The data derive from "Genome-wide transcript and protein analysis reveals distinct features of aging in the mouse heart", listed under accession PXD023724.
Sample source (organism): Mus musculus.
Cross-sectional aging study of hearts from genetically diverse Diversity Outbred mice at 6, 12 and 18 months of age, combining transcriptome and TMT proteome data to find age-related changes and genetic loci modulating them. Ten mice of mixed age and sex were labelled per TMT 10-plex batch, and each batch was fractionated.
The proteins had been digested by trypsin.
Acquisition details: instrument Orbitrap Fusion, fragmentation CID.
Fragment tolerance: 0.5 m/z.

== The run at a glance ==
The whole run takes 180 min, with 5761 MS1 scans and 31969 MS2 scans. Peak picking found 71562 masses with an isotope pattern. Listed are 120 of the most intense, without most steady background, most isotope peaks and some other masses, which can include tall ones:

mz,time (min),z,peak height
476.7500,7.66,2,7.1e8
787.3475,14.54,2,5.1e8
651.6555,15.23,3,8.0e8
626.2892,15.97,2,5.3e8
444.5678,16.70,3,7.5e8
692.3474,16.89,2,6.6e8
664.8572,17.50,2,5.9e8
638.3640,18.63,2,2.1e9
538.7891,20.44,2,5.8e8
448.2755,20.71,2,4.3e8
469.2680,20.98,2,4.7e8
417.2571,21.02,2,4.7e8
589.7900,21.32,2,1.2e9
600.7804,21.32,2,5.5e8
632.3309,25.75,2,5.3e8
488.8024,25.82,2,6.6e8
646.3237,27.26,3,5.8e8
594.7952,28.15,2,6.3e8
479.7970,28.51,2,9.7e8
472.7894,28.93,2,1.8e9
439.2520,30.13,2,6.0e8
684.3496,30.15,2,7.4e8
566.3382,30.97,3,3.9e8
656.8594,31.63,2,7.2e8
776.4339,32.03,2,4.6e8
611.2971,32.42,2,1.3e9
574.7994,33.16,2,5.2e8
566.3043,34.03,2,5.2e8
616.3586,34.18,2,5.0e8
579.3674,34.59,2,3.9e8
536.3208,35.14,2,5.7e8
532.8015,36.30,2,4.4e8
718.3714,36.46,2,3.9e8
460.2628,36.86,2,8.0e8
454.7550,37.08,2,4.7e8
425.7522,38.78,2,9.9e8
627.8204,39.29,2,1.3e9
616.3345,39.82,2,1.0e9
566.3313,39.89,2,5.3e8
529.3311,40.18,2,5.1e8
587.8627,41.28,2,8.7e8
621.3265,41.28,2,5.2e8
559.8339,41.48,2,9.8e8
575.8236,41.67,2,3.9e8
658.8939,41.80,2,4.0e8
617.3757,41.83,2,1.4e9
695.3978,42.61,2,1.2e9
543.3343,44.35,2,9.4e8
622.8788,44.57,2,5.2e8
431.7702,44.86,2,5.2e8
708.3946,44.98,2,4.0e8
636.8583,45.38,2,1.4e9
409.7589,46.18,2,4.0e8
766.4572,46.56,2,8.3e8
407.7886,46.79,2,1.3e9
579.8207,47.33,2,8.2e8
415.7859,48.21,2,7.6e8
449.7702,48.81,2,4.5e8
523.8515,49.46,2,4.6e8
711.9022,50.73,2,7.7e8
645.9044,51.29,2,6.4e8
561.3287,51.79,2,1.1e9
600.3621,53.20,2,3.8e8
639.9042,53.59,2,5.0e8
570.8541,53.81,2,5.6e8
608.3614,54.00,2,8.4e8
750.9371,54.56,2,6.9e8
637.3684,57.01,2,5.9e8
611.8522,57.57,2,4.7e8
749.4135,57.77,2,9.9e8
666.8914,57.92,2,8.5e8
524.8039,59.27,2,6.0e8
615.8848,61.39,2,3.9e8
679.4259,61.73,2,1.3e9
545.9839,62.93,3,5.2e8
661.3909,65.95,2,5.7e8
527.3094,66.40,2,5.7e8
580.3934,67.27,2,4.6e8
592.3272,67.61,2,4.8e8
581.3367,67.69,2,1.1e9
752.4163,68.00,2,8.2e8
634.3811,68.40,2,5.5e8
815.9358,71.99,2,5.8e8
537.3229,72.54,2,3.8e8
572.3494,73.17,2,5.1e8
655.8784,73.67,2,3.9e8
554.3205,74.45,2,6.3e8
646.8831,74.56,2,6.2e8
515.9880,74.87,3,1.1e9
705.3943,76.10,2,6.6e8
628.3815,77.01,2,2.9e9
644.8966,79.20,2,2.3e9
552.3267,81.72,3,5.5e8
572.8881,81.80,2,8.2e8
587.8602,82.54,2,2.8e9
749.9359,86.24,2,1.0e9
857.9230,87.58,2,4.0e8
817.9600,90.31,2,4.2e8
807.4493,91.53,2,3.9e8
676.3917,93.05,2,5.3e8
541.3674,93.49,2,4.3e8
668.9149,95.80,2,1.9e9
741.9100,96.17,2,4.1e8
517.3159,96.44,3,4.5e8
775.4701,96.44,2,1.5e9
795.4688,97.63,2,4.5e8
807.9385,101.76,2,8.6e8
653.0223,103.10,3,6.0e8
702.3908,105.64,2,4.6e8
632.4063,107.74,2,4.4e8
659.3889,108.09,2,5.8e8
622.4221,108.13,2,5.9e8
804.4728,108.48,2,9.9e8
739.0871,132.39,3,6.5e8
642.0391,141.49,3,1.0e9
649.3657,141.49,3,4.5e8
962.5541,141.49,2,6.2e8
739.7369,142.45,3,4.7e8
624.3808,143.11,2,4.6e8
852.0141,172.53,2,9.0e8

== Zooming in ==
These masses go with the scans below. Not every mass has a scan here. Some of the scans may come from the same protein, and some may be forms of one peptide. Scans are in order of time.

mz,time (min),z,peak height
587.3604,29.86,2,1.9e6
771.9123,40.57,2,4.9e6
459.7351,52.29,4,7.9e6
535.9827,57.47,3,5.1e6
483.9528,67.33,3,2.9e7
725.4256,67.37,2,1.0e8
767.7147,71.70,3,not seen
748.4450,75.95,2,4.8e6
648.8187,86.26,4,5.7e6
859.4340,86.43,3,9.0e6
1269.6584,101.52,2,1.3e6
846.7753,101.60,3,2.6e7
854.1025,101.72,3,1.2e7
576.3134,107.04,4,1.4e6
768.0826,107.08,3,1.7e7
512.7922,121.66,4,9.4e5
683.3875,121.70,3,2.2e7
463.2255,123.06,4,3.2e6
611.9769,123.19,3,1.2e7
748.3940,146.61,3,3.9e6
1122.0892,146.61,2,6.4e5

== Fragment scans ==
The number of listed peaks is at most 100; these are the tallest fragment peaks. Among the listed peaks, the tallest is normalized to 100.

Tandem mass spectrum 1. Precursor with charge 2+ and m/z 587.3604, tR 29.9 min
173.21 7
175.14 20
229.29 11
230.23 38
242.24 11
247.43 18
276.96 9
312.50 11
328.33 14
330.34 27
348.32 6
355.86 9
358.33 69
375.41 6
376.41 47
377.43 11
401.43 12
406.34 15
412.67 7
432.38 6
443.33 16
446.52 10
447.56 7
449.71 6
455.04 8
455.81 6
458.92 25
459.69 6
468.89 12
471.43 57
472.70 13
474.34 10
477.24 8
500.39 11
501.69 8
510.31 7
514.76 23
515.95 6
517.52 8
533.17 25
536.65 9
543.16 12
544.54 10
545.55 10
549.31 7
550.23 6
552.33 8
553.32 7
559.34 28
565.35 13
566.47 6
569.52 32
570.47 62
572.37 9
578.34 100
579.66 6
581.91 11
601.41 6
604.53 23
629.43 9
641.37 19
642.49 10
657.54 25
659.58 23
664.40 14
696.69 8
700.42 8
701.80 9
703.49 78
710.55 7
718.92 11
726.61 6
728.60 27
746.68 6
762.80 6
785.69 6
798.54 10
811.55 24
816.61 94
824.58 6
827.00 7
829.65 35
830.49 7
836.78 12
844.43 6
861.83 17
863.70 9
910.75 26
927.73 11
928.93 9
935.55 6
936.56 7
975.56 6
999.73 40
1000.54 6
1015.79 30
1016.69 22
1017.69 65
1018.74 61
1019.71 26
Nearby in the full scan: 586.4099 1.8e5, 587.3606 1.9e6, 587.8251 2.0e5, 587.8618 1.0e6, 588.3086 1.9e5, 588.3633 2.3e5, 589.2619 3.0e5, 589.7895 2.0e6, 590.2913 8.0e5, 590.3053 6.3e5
Peptide: (tmt)-QIVSATVAR (confidence 0.99)
Source protein: Titin (Ttn, A2ASS6)
Fragment matches: parent-H2O++ (578.34), y8+ (816.61), y7+ (703.49), b1+ (358.33), b3+ (570.47), b2+ (471.43), b8+ (999.73), b6+ (829.65), b5+ (728.60), a1+ (330.34), b7-H2O+ (910.75), b4+ (657.54), b6-H2O+ (811.55), y6+ (604.53), y1+ (175.14), a2+ (443.33), y3-NH3+ (328.33), y5-NH3+ (500.39), y8-H2O+ (798.54), y4+ (446.52), y5+ (517.52), b6+ M+1 (830.49), b5-H2O+ (710.55), b8+ M+1 (1000.54)

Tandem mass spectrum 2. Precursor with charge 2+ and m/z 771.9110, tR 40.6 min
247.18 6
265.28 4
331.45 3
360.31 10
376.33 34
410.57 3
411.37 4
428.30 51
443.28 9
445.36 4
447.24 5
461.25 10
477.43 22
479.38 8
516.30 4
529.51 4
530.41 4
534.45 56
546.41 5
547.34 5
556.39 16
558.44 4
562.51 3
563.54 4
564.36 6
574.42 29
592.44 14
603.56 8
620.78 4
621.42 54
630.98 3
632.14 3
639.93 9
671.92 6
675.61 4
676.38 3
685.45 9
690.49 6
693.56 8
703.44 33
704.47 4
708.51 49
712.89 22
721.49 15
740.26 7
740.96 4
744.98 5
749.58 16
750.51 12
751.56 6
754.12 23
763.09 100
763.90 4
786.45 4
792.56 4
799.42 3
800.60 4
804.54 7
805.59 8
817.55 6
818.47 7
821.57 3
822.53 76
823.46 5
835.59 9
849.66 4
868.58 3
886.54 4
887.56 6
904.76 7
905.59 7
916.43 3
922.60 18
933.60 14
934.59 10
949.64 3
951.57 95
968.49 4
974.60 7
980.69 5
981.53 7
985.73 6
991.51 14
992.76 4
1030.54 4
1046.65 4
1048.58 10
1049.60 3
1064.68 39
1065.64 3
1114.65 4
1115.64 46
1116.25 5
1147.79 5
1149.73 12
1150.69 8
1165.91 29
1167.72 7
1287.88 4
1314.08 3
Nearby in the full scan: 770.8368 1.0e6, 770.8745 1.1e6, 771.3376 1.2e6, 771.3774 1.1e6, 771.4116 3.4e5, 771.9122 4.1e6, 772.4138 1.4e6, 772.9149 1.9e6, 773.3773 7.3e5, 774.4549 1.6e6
Peptide: YTLTLENSSGTK(tmt) (confidence 0.99)
Source protein: Titin (Ttn, A2ASS6)
Fragment matches: parent-H2O++ (763.09), y7+ (951.57), y6+ (822.53), y3+ (534.45), y4+ (621.42), y5+ (708.51), y8+ (1064.68), y1+ (376.33), b6-H2O+ (703.44), y9+ (1165.91), b5-H2O+ (574.42), y2+ (477.43), b8+ (922.60), b6+ (721.49), b9-H2O+ (991.51), y7-H2O+ (933.60), b5+ (592.44), b11-H2O+ (1149.73), b4-H2O+ (461.25), b3-H2O+ (360.31), b10-H2O+ (1048.58), b7+ (835.59), y10++ (639.93), y4-H2O+ (603.56), b4+ (479.38), y6-NH3+ (805.59), b7-NH3+ (818.47), y6-H2O+ (804.54), b11+ (1167.72), a9+ (981.53), b7-H2O+ (817.55), b2-H2O+ (247.18), a5+ (564.36), y9-H2O+ (1147.79), y6+ M+1 (823.46), y8-H2O+ (1046.65), b6-H2O+ M+1 (704.47), b2+ (265.28), y8+ M+1 (1065.64)

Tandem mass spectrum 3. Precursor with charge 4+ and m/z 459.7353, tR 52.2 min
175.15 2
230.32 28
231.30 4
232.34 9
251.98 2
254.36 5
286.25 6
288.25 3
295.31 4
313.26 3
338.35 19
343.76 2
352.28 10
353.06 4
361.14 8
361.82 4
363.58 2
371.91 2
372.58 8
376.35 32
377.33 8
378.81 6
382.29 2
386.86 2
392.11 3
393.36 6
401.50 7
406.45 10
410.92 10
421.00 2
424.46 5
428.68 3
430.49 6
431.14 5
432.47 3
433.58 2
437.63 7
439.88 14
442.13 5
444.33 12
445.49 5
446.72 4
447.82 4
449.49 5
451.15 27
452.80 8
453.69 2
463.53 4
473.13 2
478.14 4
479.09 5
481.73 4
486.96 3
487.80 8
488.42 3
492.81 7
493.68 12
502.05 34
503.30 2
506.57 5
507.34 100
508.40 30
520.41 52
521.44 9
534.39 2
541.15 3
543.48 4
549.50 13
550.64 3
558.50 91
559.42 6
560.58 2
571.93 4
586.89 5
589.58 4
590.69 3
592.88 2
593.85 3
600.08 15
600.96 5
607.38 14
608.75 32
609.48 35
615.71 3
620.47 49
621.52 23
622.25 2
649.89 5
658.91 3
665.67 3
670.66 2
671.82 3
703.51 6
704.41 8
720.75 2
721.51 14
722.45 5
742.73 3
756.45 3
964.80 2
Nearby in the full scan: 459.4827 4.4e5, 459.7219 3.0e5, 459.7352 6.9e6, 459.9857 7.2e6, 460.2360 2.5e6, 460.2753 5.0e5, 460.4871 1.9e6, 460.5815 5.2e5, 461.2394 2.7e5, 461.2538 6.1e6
Peptide: (tmt)-YNLTLENNSGSK(tmt) with a calcium ion in place of two protons (+37.947 Da); the site is not settled (confidence 0.90)
Source protein: Titin (Ttn, A2ASS6)
Fragment matches: b2+ (507.34), y8++ or b7++ (558.50), y3+ (520.41), b3+ (620.47), y7++ (502.05), y9++ (608.75), y1+ (376.35), b2+ M+1 (508.40), b3+ M+1 (621.52), y9-H2O++ (600.08), y4+ (607.38), y5+ or b4+ (721.51), b7-H2O++ or y8-H2O++ (549.50), y3+ M+1 (521.44), y2++ (232.34), y1+ M+1 (377.33), b1+ (393.36)

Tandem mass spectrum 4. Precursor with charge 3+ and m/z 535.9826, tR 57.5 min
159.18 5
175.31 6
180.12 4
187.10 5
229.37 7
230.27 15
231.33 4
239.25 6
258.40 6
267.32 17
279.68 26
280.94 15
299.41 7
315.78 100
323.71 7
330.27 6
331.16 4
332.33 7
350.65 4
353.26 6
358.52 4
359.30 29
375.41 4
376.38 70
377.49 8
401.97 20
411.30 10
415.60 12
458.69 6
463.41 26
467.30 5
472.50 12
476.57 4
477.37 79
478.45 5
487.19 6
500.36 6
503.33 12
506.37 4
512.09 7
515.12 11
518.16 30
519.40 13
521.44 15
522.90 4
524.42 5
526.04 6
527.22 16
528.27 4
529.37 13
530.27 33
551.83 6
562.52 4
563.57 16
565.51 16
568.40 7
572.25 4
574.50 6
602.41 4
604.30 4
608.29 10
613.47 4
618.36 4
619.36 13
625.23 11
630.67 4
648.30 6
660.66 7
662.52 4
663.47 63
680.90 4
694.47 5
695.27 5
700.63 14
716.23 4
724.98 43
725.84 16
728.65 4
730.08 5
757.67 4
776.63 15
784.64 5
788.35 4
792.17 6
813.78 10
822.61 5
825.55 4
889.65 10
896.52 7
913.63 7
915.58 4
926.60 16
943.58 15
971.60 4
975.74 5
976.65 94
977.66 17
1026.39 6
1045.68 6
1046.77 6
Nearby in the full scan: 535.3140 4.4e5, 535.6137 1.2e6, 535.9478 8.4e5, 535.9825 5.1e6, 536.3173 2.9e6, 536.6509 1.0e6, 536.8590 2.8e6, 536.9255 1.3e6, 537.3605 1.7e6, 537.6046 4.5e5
Peptide: (tmt)-ERN(deam)SILWTK(tmt) (confidence 0.98)
Source protein: Titin (Ttn, A2ASS6)
Fragment matches: b3++ (315.78), y6+ (976.65), y2+ (477.37), y1+ (376.38), y3+ (663.47), parent-H2O+++ (530.27), b1+ or b4++ (359.30), b6-H2O++ (463.41), y6+ M+1 (977.66), b6-NH3+ (926.60), b7++ (565.51), b6+ (943.58), y4+ (776.63), b5++ (415.60), b6++ (472.50), y5+ (889.65), y1+ M+1 (377.49), imm. W (159.18), y2+ M+1 (478.45), a3+ (602.41)

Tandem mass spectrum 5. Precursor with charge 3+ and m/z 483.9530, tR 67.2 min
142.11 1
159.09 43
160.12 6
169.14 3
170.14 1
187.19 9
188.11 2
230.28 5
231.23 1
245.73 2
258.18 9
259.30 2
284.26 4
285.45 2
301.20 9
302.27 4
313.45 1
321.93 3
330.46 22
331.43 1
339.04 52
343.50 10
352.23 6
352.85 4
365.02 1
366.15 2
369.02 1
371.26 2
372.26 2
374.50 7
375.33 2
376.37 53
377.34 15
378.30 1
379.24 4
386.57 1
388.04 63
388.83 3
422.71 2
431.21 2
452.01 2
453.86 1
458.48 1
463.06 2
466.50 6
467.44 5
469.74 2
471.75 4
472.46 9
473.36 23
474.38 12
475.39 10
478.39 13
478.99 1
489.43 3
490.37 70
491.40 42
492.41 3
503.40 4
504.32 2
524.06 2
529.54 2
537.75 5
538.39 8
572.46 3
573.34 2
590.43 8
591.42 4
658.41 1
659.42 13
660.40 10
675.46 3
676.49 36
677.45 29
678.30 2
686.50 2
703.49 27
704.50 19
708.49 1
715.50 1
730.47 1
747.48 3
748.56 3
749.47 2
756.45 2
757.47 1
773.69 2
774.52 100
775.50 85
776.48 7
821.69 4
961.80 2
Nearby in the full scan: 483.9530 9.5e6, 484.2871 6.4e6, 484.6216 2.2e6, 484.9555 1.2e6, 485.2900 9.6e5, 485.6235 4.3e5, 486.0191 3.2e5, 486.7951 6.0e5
Peptide: (tmt)-SSVSLAWNK(tmt) (confidence 0.99)
Source protein: Titin (Ttn, A2ASS6)
Fragment matches: b6+ (774.52), y2+ (490.37), b6++ (388.04), y1+ (376.37), y3++ (339.04), imm. W (159.09), y3+ (676.49), b5+ (703.49), y2-NH3+ (473.36), y1+ M+1 (377.34), parent-H2O+++ (478.39), y3-NH3+ (659.42), b5-H2O++ (343.50), b4+ (590.43), y4++ (374.50), b5++ (352.23), b3+ (503.40), y4+ (747.48), y7++ (524.06)

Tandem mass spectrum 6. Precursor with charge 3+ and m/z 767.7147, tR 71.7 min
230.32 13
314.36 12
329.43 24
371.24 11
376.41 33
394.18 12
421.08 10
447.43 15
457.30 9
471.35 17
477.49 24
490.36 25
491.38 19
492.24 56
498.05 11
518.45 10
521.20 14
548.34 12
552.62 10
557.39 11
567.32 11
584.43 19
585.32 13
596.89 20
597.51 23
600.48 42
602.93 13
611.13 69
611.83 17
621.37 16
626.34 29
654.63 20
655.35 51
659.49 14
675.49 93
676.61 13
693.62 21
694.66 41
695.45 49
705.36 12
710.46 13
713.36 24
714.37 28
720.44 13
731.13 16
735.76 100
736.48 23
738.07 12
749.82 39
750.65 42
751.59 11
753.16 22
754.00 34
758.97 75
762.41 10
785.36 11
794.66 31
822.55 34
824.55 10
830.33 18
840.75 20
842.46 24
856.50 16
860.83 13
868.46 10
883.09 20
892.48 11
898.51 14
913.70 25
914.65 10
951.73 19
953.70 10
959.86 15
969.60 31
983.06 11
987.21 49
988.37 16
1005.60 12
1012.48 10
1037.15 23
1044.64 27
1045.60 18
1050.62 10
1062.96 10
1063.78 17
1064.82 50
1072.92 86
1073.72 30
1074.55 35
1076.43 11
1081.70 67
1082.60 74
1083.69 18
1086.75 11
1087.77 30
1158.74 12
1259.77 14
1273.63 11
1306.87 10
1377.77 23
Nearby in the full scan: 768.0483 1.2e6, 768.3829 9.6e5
Peptide: (tmt)-VAAENAAGVGEPSEPSVFYR and a sodium ion in place of a proton (+21.982 Da), position not fixed by the fragments (confidence 0.90)
Source protein: Titin (Ttn, A2ASS6)
Fragment matches: y14++ (758.97), b11++ (611.13), y9+ (1081.70), y19++ (987.21), b4+ (600.48), y12++ (694.66), y15++ (794.66), b5+ (714.37), b1+ (329.43), y18++ (951.73), y4+ (584.43), b3+ (471.35), b7+ (856.50), b12++ (659.49), b6+ (785.36), y4-NH3+ (567.32), b9+ (1012.48)

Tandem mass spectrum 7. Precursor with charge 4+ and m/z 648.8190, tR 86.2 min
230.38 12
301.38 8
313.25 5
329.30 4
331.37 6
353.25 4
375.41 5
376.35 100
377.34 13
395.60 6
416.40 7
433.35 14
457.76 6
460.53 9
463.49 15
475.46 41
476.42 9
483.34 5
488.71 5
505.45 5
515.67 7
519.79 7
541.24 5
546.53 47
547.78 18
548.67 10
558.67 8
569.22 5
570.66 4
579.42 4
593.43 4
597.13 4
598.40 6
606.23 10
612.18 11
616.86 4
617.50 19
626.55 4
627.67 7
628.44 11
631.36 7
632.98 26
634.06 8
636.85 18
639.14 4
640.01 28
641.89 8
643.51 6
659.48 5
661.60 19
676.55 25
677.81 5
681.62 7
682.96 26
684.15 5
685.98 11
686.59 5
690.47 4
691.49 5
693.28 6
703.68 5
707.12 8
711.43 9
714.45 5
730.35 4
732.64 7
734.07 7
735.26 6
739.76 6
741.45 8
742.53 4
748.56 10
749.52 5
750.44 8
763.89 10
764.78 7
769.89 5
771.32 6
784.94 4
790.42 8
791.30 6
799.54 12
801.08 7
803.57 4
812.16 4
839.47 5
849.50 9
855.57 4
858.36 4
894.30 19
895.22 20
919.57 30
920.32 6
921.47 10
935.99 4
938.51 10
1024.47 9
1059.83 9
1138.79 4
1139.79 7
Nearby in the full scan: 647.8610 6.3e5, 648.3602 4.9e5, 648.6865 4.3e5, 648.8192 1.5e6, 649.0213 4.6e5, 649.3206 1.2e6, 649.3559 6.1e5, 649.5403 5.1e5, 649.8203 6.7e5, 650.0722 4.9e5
Peptide: (tmt)-VM(ox)AENEFGVGVPTETSDAVK(tmt) and a calcium ion in place of two protons (+37.947 Da), position not fixed by the fragments (confidence 0.90)
Source protein: Titin (Ttn, A2ASS6)
Fragment matches: y1+ (376.35), y3+ (546.53), y2+ (475.46), b6+ (919.57), b4+ (676.55), y4+ (661.60), y1+ M+1 (377.34), y11++ (685.98), y13++ (763.89), y5+ (748.56), y6+ (849.50), a1+ (301.38), b5+ (790.42), y4-H2O+ (643.51), y5+ M+1 (749.52), b1+ (329.30)

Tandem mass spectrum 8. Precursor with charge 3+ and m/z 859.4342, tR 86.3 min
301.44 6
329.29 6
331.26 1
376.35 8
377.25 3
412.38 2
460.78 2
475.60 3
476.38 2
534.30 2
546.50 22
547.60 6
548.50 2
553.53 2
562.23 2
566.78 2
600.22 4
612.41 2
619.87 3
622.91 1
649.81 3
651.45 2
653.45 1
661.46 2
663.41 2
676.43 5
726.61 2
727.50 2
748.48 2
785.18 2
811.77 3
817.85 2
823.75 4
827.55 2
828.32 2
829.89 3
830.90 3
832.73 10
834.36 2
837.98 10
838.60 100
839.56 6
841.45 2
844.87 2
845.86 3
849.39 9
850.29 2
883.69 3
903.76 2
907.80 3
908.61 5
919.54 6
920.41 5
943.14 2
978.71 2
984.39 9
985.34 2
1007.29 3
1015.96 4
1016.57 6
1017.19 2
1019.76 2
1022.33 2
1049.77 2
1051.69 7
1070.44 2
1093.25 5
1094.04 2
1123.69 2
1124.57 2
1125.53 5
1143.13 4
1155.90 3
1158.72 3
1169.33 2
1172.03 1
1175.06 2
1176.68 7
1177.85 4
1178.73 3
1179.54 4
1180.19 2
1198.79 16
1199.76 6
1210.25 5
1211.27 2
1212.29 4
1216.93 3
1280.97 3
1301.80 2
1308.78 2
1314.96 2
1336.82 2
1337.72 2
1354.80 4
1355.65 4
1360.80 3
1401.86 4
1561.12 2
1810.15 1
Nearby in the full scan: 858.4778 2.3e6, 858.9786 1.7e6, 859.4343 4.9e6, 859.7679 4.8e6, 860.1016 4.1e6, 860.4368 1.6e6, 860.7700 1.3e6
Against scan 7, this peptide measures about 15.97 Da lighter. The peaks in common include that scan's b1+, b4+, b6+, y1+, y3+, y4+, y5+ and y6+.
Peptide: (tmt)-VM(ox)AENEFGVGVPTETSDAVK(tmt), carrying a sodium ion in place of a proton (+21.982 Da) at an undetermined site (confidence 0.90)
Source protein: Titin (Ttn, A2ASS6)
Fragment matches: y3+ (546.50), y9+ (1198.79), y6+ (849.39), y1+ (376.35), b6+ (919.54), y3+ M+1 (547.60), y9+ M+1 (1199.76), b1+ (329.29), b4+ (676.43), b6+ M+1 (920.41), y11+ (1354.80), y11+ M+1 (1355.65), y1+ M+1 (377.25), b11-H2O+ (1360.80), y6+ M+1 (850.29), y11-NH3+ (1337.72), y5+ (748.48), y4+ (661.46)

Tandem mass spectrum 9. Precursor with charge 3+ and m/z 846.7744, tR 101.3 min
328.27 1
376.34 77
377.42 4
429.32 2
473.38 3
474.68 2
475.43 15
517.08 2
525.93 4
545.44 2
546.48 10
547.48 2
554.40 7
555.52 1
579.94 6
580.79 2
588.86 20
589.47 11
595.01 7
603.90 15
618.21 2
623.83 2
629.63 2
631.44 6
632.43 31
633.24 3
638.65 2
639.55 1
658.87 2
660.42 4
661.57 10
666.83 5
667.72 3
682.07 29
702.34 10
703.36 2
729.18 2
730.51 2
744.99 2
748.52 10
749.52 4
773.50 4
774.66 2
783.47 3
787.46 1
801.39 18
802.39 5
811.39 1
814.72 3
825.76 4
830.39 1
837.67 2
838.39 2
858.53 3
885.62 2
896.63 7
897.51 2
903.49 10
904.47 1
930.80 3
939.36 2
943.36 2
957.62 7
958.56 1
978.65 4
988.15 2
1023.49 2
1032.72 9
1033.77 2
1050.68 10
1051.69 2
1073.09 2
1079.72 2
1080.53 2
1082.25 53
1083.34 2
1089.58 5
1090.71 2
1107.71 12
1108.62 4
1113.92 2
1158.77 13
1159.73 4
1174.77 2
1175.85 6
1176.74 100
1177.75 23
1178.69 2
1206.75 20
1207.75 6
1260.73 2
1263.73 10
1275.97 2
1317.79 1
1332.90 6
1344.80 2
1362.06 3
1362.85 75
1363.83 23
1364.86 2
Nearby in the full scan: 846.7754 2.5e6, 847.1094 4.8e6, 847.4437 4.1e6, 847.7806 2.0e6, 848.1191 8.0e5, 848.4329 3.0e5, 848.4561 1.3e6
Compared with scan 8, the neutral mass is about 37.98 Da lighter. Shared peaks include that scan's y1+, y3+, y4+ and y5+.
Peptide: (tmt)-VMAENEFGVGVPTETSDAVK(tmt) (confidence 0.99)
Source protein: Titin (Ttn, A2ASS6)
Fragment matches: y9+ (1176.74), y1+ (376.34), b11+ (1362.85), b19++ (1082.25), b10++ (632.43), b11++ (682.07), y9+ M+1 (1177.75), b11+ M+1 (1363.83), y9++ (588.86), b9+ (1206.75), b9++ (603.90), y2+ (475.43), y9-H2O+ (1158.77), b8+ (1107.71), b10+ (1263.73), b7+ (1050.68), y5+ (748.52), y3+ (546.48), y4+ (661.57), b6+ (903.49), b18++ (1032.72), y11+ (1332.90), b9+ M+1 (1207.75), b8-H2O+ (1089.58), y7+ (978.65), b4+ (660.42), y5+ M+1 (749.52), y1+ M+1 (377.42), b8+ M+1 (1108.62), b6-H2O+ (885.62), b7+ M+1 (1051.69), y3+ M+1 (547.48), b8-H2O+ M+1 (1090.71), b6+ M+1 (904.47)

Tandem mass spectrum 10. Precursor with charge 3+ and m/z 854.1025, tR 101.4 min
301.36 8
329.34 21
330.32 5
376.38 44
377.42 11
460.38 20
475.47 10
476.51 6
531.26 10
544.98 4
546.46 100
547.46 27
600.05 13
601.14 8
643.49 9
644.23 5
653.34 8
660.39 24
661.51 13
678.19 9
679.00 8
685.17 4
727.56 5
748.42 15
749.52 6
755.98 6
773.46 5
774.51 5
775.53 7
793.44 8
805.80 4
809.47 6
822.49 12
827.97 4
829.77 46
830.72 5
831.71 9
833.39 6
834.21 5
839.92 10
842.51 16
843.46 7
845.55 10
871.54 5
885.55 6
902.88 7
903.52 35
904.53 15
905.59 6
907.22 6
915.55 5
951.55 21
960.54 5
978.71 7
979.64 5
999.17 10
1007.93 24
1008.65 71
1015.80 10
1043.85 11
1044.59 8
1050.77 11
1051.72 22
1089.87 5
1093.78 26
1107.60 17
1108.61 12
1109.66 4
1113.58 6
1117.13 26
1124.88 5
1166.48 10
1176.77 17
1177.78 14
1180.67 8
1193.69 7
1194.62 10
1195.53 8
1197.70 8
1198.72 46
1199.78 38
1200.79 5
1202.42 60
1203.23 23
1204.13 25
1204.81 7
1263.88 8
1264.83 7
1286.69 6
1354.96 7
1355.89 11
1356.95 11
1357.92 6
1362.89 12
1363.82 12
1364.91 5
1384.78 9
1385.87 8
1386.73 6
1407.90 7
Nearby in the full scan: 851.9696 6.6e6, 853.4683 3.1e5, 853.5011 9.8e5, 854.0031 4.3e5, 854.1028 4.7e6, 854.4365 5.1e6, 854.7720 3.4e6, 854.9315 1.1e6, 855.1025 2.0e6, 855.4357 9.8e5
Compared with scan 8, this peptide measures about 16.00 Da lighter. The peaks in common include that scan's b1+, y1+, y3+, y4+, y5+ and y9+. Shifted by that mass: scan 8's b4+ to 660.39, b6+ to 903.52.
Peptide: (tmt)-VMAENEFGVGVPTETSDAVK(tmt) with a sodium ion in place of a proton (+21.982 Da); the site is not settled (confidence 0.90)
Source protein: Titin (Ttn, A2ASS6)
Fragment matches: y3+ (546.46), y14++ (829.77), y9+ (1198.72), y1+ (376.38), y9+ M+1 (1199.78), b6+ (903.52), y3+ M+1 (547.46), b4+ (660.39), b17++ (1007.93), b1+ (329.34), b2+ (460.38), b8+ (1107.60), b6+ M+1 (904.53), y5+ (748.42), y9++ (600.05), y4+ (661.51), b11+ M+1 (1363.82), b11+ (1362.89), b8+ M+1 (1108.61), b18++ (1043.85), y1+ M+1 (377.42), b17-H2O++ (999.17), y17++ (1015.80), y2+ (475.47), b3+ (531.26), y4-H2O+ (643.49), y11++ (678.19), y9-H2O+ (1180.67), a1+ (301.36), y13++ (755.98), y5+ M+1 (749.52), b5+ (774.51), y12++ (727.56)

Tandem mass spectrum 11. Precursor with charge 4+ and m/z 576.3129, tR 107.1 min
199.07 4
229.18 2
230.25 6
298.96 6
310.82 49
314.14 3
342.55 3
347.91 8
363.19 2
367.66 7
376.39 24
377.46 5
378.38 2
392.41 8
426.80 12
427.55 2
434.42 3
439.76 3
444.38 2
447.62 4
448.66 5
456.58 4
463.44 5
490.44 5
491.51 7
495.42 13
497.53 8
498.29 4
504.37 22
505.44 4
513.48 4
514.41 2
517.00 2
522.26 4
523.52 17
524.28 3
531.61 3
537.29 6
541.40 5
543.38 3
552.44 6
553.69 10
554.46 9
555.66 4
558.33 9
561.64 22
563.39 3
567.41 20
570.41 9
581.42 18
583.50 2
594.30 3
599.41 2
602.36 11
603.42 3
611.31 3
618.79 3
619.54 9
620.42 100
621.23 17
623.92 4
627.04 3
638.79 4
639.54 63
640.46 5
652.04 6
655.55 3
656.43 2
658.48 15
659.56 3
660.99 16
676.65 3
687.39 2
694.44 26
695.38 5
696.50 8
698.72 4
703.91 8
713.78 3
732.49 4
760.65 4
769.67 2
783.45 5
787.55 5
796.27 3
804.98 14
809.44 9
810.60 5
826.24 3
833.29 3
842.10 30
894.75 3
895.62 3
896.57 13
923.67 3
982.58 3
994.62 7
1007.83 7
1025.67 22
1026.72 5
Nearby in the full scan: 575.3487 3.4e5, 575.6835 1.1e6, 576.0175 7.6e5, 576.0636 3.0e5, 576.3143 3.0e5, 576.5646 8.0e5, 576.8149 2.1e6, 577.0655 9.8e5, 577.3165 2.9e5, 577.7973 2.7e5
Peptide: (tmt)-STYLN(deam)SEPVVAQYPFK(tmt) (confidence 0.98)
Source protein: Titin (Ttn, A2ASS6)
Fragment matches: y3+ (620.42), y9++ (639.54), y3++ (310.82), b13++ (842.10), b4+ (694.44), y1+ (376.39), b7+ (1025.67), b3+ (581.42), y3+ M+1 (621.23), y2+ (523.52), b10++ (660.99), y12++ (804.98), b6+ (896.57), b9-H2O++ or y3-H2O+ (602.36), b5+ (809.44), b11++ (696.50), y4++ (392.41), y10++ (703.91), b7+ M+1 (1026.72), b5+ M+1 (810.60), y1+ M+1 (377.46), b4+ M+1 (695.38), y6+ (982.58)

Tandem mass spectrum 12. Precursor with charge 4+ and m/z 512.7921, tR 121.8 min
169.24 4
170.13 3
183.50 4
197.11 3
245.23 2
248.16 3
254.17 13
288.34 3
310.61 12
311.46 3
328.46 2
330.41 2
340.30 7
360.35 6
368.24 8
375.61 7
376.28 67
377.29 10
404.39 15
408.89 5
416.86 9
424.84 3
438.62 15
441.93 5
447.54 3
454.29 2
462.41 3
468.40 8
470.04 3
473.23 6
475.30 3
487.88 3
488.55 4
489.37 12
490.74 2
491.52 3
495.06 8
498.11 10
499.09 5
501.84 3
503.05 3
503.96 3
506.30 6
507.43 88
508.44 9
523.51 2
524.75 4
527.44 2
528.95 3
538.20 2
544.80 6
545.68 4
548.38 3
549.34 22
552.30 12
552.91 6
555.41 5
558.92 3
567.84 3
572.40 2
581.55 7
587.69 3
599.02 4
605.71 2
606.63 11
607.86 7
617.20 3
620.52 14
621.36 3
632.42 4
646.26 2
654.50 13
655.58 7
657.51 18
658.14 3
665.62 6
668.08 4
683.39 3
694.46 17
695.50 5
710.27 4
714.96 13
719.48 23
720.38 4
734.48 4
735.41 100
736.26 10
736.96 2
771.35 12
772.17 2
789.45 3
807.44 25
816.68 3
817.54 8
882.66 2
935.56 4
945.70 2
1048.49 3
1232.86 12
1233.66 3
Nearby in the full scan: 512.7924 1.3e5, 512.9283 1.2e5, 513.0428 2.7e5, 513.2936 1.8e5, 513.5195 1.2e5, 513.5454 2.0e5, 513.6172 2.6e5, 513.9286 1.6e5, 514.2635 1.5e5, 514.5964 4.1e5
Peptide: (tmt)-YGVGEPLESAPVLMK(tmt) (confidence 0.99)
Source protein: Titin (Ttn, A2ASS6)
Fragment matches: b5+ (735.41), y2+ (507.43), y1+ (376.28), y4+ (719.48), b3+ (549.34), y10++ (657.51), y3+ (620.52), y2++ (254.17), b12++ (714.96), b10+ (1232.86), b13++ (771.35), y2-H2O+ (489.37), y8++ (552.30), b4+ (606.63), y1+ M+1 (377.29), b5+ M+1 (736.26), b6++ (416.86), y2+ M+1 (508.44), b5++ (368.24), y4+ M+1 (720.38), y5+ (816.68), y7++ (487.88), y3+ M+1 (621.36), b7+ (945.70)

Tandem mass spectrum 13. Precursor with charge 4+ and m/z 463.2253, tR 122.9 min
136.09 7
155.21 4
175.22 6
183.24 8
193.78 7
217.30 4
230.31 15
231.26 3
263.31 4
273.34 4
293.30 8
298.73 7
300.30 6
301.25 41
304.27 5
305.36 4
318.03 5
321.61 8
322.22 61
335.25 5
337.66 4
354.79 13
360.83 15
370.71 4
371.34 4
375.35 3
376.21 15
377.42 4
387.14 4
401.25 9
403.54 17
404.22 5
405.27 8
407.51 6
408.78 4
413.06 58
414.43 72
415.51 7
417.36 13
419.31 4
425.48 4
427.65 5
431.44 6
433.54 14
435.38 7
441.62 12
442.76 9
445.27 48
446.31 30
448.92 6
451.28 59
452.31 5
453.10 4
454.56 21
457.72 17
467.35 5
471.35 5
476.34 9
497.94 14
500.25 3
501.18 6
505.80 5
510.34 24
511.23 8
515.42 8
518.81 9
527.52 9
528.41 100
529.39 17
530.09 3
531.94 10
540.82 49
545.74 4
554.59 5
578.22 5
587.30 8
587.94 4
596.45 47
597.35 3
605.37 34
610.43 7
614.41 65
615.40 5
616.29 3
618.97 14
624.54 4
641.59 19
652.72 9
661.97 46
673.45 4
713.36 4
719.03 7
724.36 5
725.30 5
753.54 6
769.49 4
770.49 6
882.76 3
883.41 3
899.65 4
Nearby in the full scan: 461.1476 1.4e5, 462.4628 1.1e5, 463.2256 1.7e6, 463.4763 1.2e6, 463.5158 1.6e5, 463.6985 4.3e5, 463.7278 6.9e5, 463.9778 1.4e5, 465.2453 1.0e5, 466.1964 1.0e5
Peptide: unknown

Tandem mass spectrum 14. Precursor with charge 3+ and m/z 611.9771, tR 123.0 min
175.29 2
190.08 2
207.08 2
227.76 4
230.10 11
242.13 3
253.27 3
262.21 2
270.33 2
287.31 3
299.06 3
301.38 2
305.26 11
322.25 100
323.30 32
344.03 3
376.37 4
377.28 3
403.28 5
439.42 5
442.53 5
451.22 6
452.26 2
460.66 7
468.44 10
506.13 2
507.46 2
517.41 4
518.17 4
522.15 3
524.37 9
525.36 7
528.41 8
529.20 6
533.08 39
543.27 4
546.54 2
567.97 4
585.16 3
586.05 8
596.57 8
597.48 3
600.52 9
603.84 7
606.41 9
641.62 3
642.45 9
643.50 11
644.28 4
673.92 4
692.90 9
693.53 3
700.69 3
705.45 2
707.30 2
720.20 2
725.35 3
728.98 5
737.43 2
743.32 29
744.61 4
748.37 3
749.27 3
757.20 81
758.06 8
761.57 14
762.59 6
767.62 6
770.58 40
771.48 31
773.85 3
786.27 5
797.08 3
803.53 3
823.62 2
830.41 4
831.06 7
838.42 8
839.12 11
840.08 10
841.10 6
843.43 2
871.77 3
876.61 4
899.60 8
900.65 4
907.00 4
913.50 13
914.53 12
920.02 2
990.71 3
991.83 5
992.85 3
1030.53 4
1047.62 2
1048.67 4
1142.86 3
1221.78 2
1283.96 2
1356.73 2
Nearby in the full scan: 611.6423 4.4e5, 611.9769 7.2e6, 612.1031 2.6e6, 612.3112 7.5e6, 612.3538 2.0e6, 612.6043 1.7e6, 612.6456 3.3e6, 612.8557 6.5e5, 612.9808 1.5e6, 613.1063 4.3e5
Peptide: unidentified

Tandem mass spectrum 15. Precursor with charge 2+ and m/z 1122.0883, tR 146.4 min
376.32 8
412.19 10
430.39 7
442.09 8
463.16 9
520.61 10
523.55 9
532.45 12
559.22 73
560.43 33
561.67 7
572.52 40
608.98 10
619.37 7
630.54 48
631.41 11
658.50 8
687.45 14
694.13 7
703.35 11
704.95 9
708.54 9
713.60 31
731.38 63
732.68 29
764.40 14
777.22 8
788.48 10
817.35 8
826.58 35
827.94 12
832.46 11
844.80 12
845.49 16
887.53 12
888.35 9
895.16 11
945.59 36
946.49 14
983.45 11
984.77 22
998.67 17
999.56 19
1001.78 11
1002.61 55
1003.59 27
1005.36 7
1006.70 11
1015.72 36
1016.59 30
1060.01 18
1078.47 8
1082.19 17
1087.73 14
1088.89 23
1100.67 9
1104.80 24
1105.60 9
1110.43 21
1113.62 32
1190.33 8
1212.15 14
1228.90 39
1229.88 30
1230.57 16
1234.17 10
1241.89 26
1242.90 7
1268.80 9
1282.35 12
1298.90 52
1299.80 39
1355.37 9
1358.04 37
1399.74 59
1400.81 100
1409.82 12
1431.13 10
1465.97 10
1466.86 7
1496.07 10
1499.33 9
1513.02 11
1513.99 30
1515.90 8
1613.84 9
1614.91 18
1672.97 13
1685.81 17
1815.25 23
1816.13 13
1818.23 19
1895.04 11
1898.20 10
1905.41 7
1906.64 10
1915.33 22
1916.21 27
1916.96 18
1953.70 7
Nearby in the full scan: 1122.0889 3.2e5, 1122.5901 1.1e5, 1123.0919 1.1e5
Peptide: (tmt)-VTEATITGLIQGEEYSFR (confidence 0.99)
Source protein: Titin (Ttn, A2ASS6)
Fragment matches: b3+ (559.22), b5+ (731.38), y12+ (1399.74), b8+ (1002.61), y11+ (1298.90), b4+ (630.54), y4+ (572.52), y11+ M+1 (1299.80), b10+ (1228.90), b7+ (945.59), y8+ (1015.72), b6-H2O+ (826.58), b5-H2O+ (713.60), b10+ M+1 (1229.88), y17+ M+1 (1916.21), b8+ M+1 (1003.59), y10+ (1241.89), y17+ (1915.33), b8-H2O+ (984.77), b15-NH3+ (1818.23), y8-NH3+ (998.67), b7+ M+1 (946.49), y7+ (887.53), b6+ (844.80), b4+ M+1 (631.41), y13+ (1513.02), y14+ (1613.84), y7+ M+1 (888.35), y10+ M+1 (1242.90), b2+ (430.39)

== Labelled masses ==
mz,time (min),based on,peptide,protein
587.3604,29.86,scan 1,(tmt)-QIVSATVAR,Ttn
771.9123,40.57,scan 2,YTLTLENSSGTK(tmt),Ttn
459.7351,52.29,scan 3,"(tmt)-YNLTLENNSGSK(tmt) and a calcium ion in place of two protons (+37.947 Da), position not fixed by the fragments",Ttn
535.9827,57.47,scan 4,(tmt)-ERN(deam)SILWTK(tmt),Ttn
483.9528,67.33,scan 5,(tmt)-SSVSLAWNK(tmt),Ttn
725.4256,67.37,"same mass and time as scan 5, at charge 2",(tmt)-SSVSLAWNK(tmt),Ttn
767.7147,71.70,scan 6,(tmt)-VAAENAAGVGEPSEPSVFYR with a sodium ion in place of a proton (+21.982 Da) (unlocalised),Ttn
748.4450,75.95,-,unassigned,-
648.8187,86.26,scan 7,(tmt)-VM(ox)AENEFGVGVPTETSDAVK(tmt) with a calcium ion in place of two protons (+37.947 Da); the site is not settled,Ttn
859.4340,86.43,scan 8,"(tmt)-VM(ox)AENEFGVGVPTETSDAVK(tmt), carrying a sodium ion in place of a proton (+21.982 Da) at an undetermined site",Ttn
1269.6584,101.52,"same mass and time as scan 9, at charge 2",(tmt)-VMAENEFGVGVPTETSDAVK(tmt),Ttn
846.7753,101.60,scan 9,(tmt)-VMAENEFGVGVPTETSDAVK(tmt),Ttn
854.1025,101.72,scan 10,"(tmt)-VMAENEFGVGVPTETSDAVK(tmt) and a sodium ion in place of a proton (+21.982 Da), position not fixed by the fragments",Ttn
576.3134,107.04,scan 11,(tmt)-STYLN(deam)SEPVVAQYPFK(tmt),Ttn
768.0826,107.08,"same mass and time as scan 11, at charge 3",(tmt)-STYLN(deam)SEPVVAQYPFK(tmt),Ttn
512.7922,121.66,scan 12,(tmt)-YGVGEPLESAPVLMK(tmt),Ttn
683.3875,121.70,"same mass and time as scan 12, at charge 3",(tmt)-YGVGEPLESAPVLMK(tmt),Ttn
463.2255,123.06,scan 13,unassigned,-
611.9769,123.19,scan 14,unassigned,-
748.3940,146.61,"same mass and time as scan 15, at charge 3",(tmt)-VTEATITGLIQGEEYSFR,Ttn
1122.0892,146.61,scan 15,(tmt)-VTEATITGLIQGEEYSFR,Ttn

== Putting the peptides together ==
- Scans 1, 2, 3, 4, 5, 6, 7, 8, 9, 10, 11, 12 and 15: 10 peptides of Titin (Ttn, A2ASS6). These scans cover residues 23892-23909, 24078-24086, 24113-24128, 24800-24811, 25252-25260, 25588-25602, 25978-25997, 26765-26784, 26806-26814 and 26965-26976 of its 35213 residues.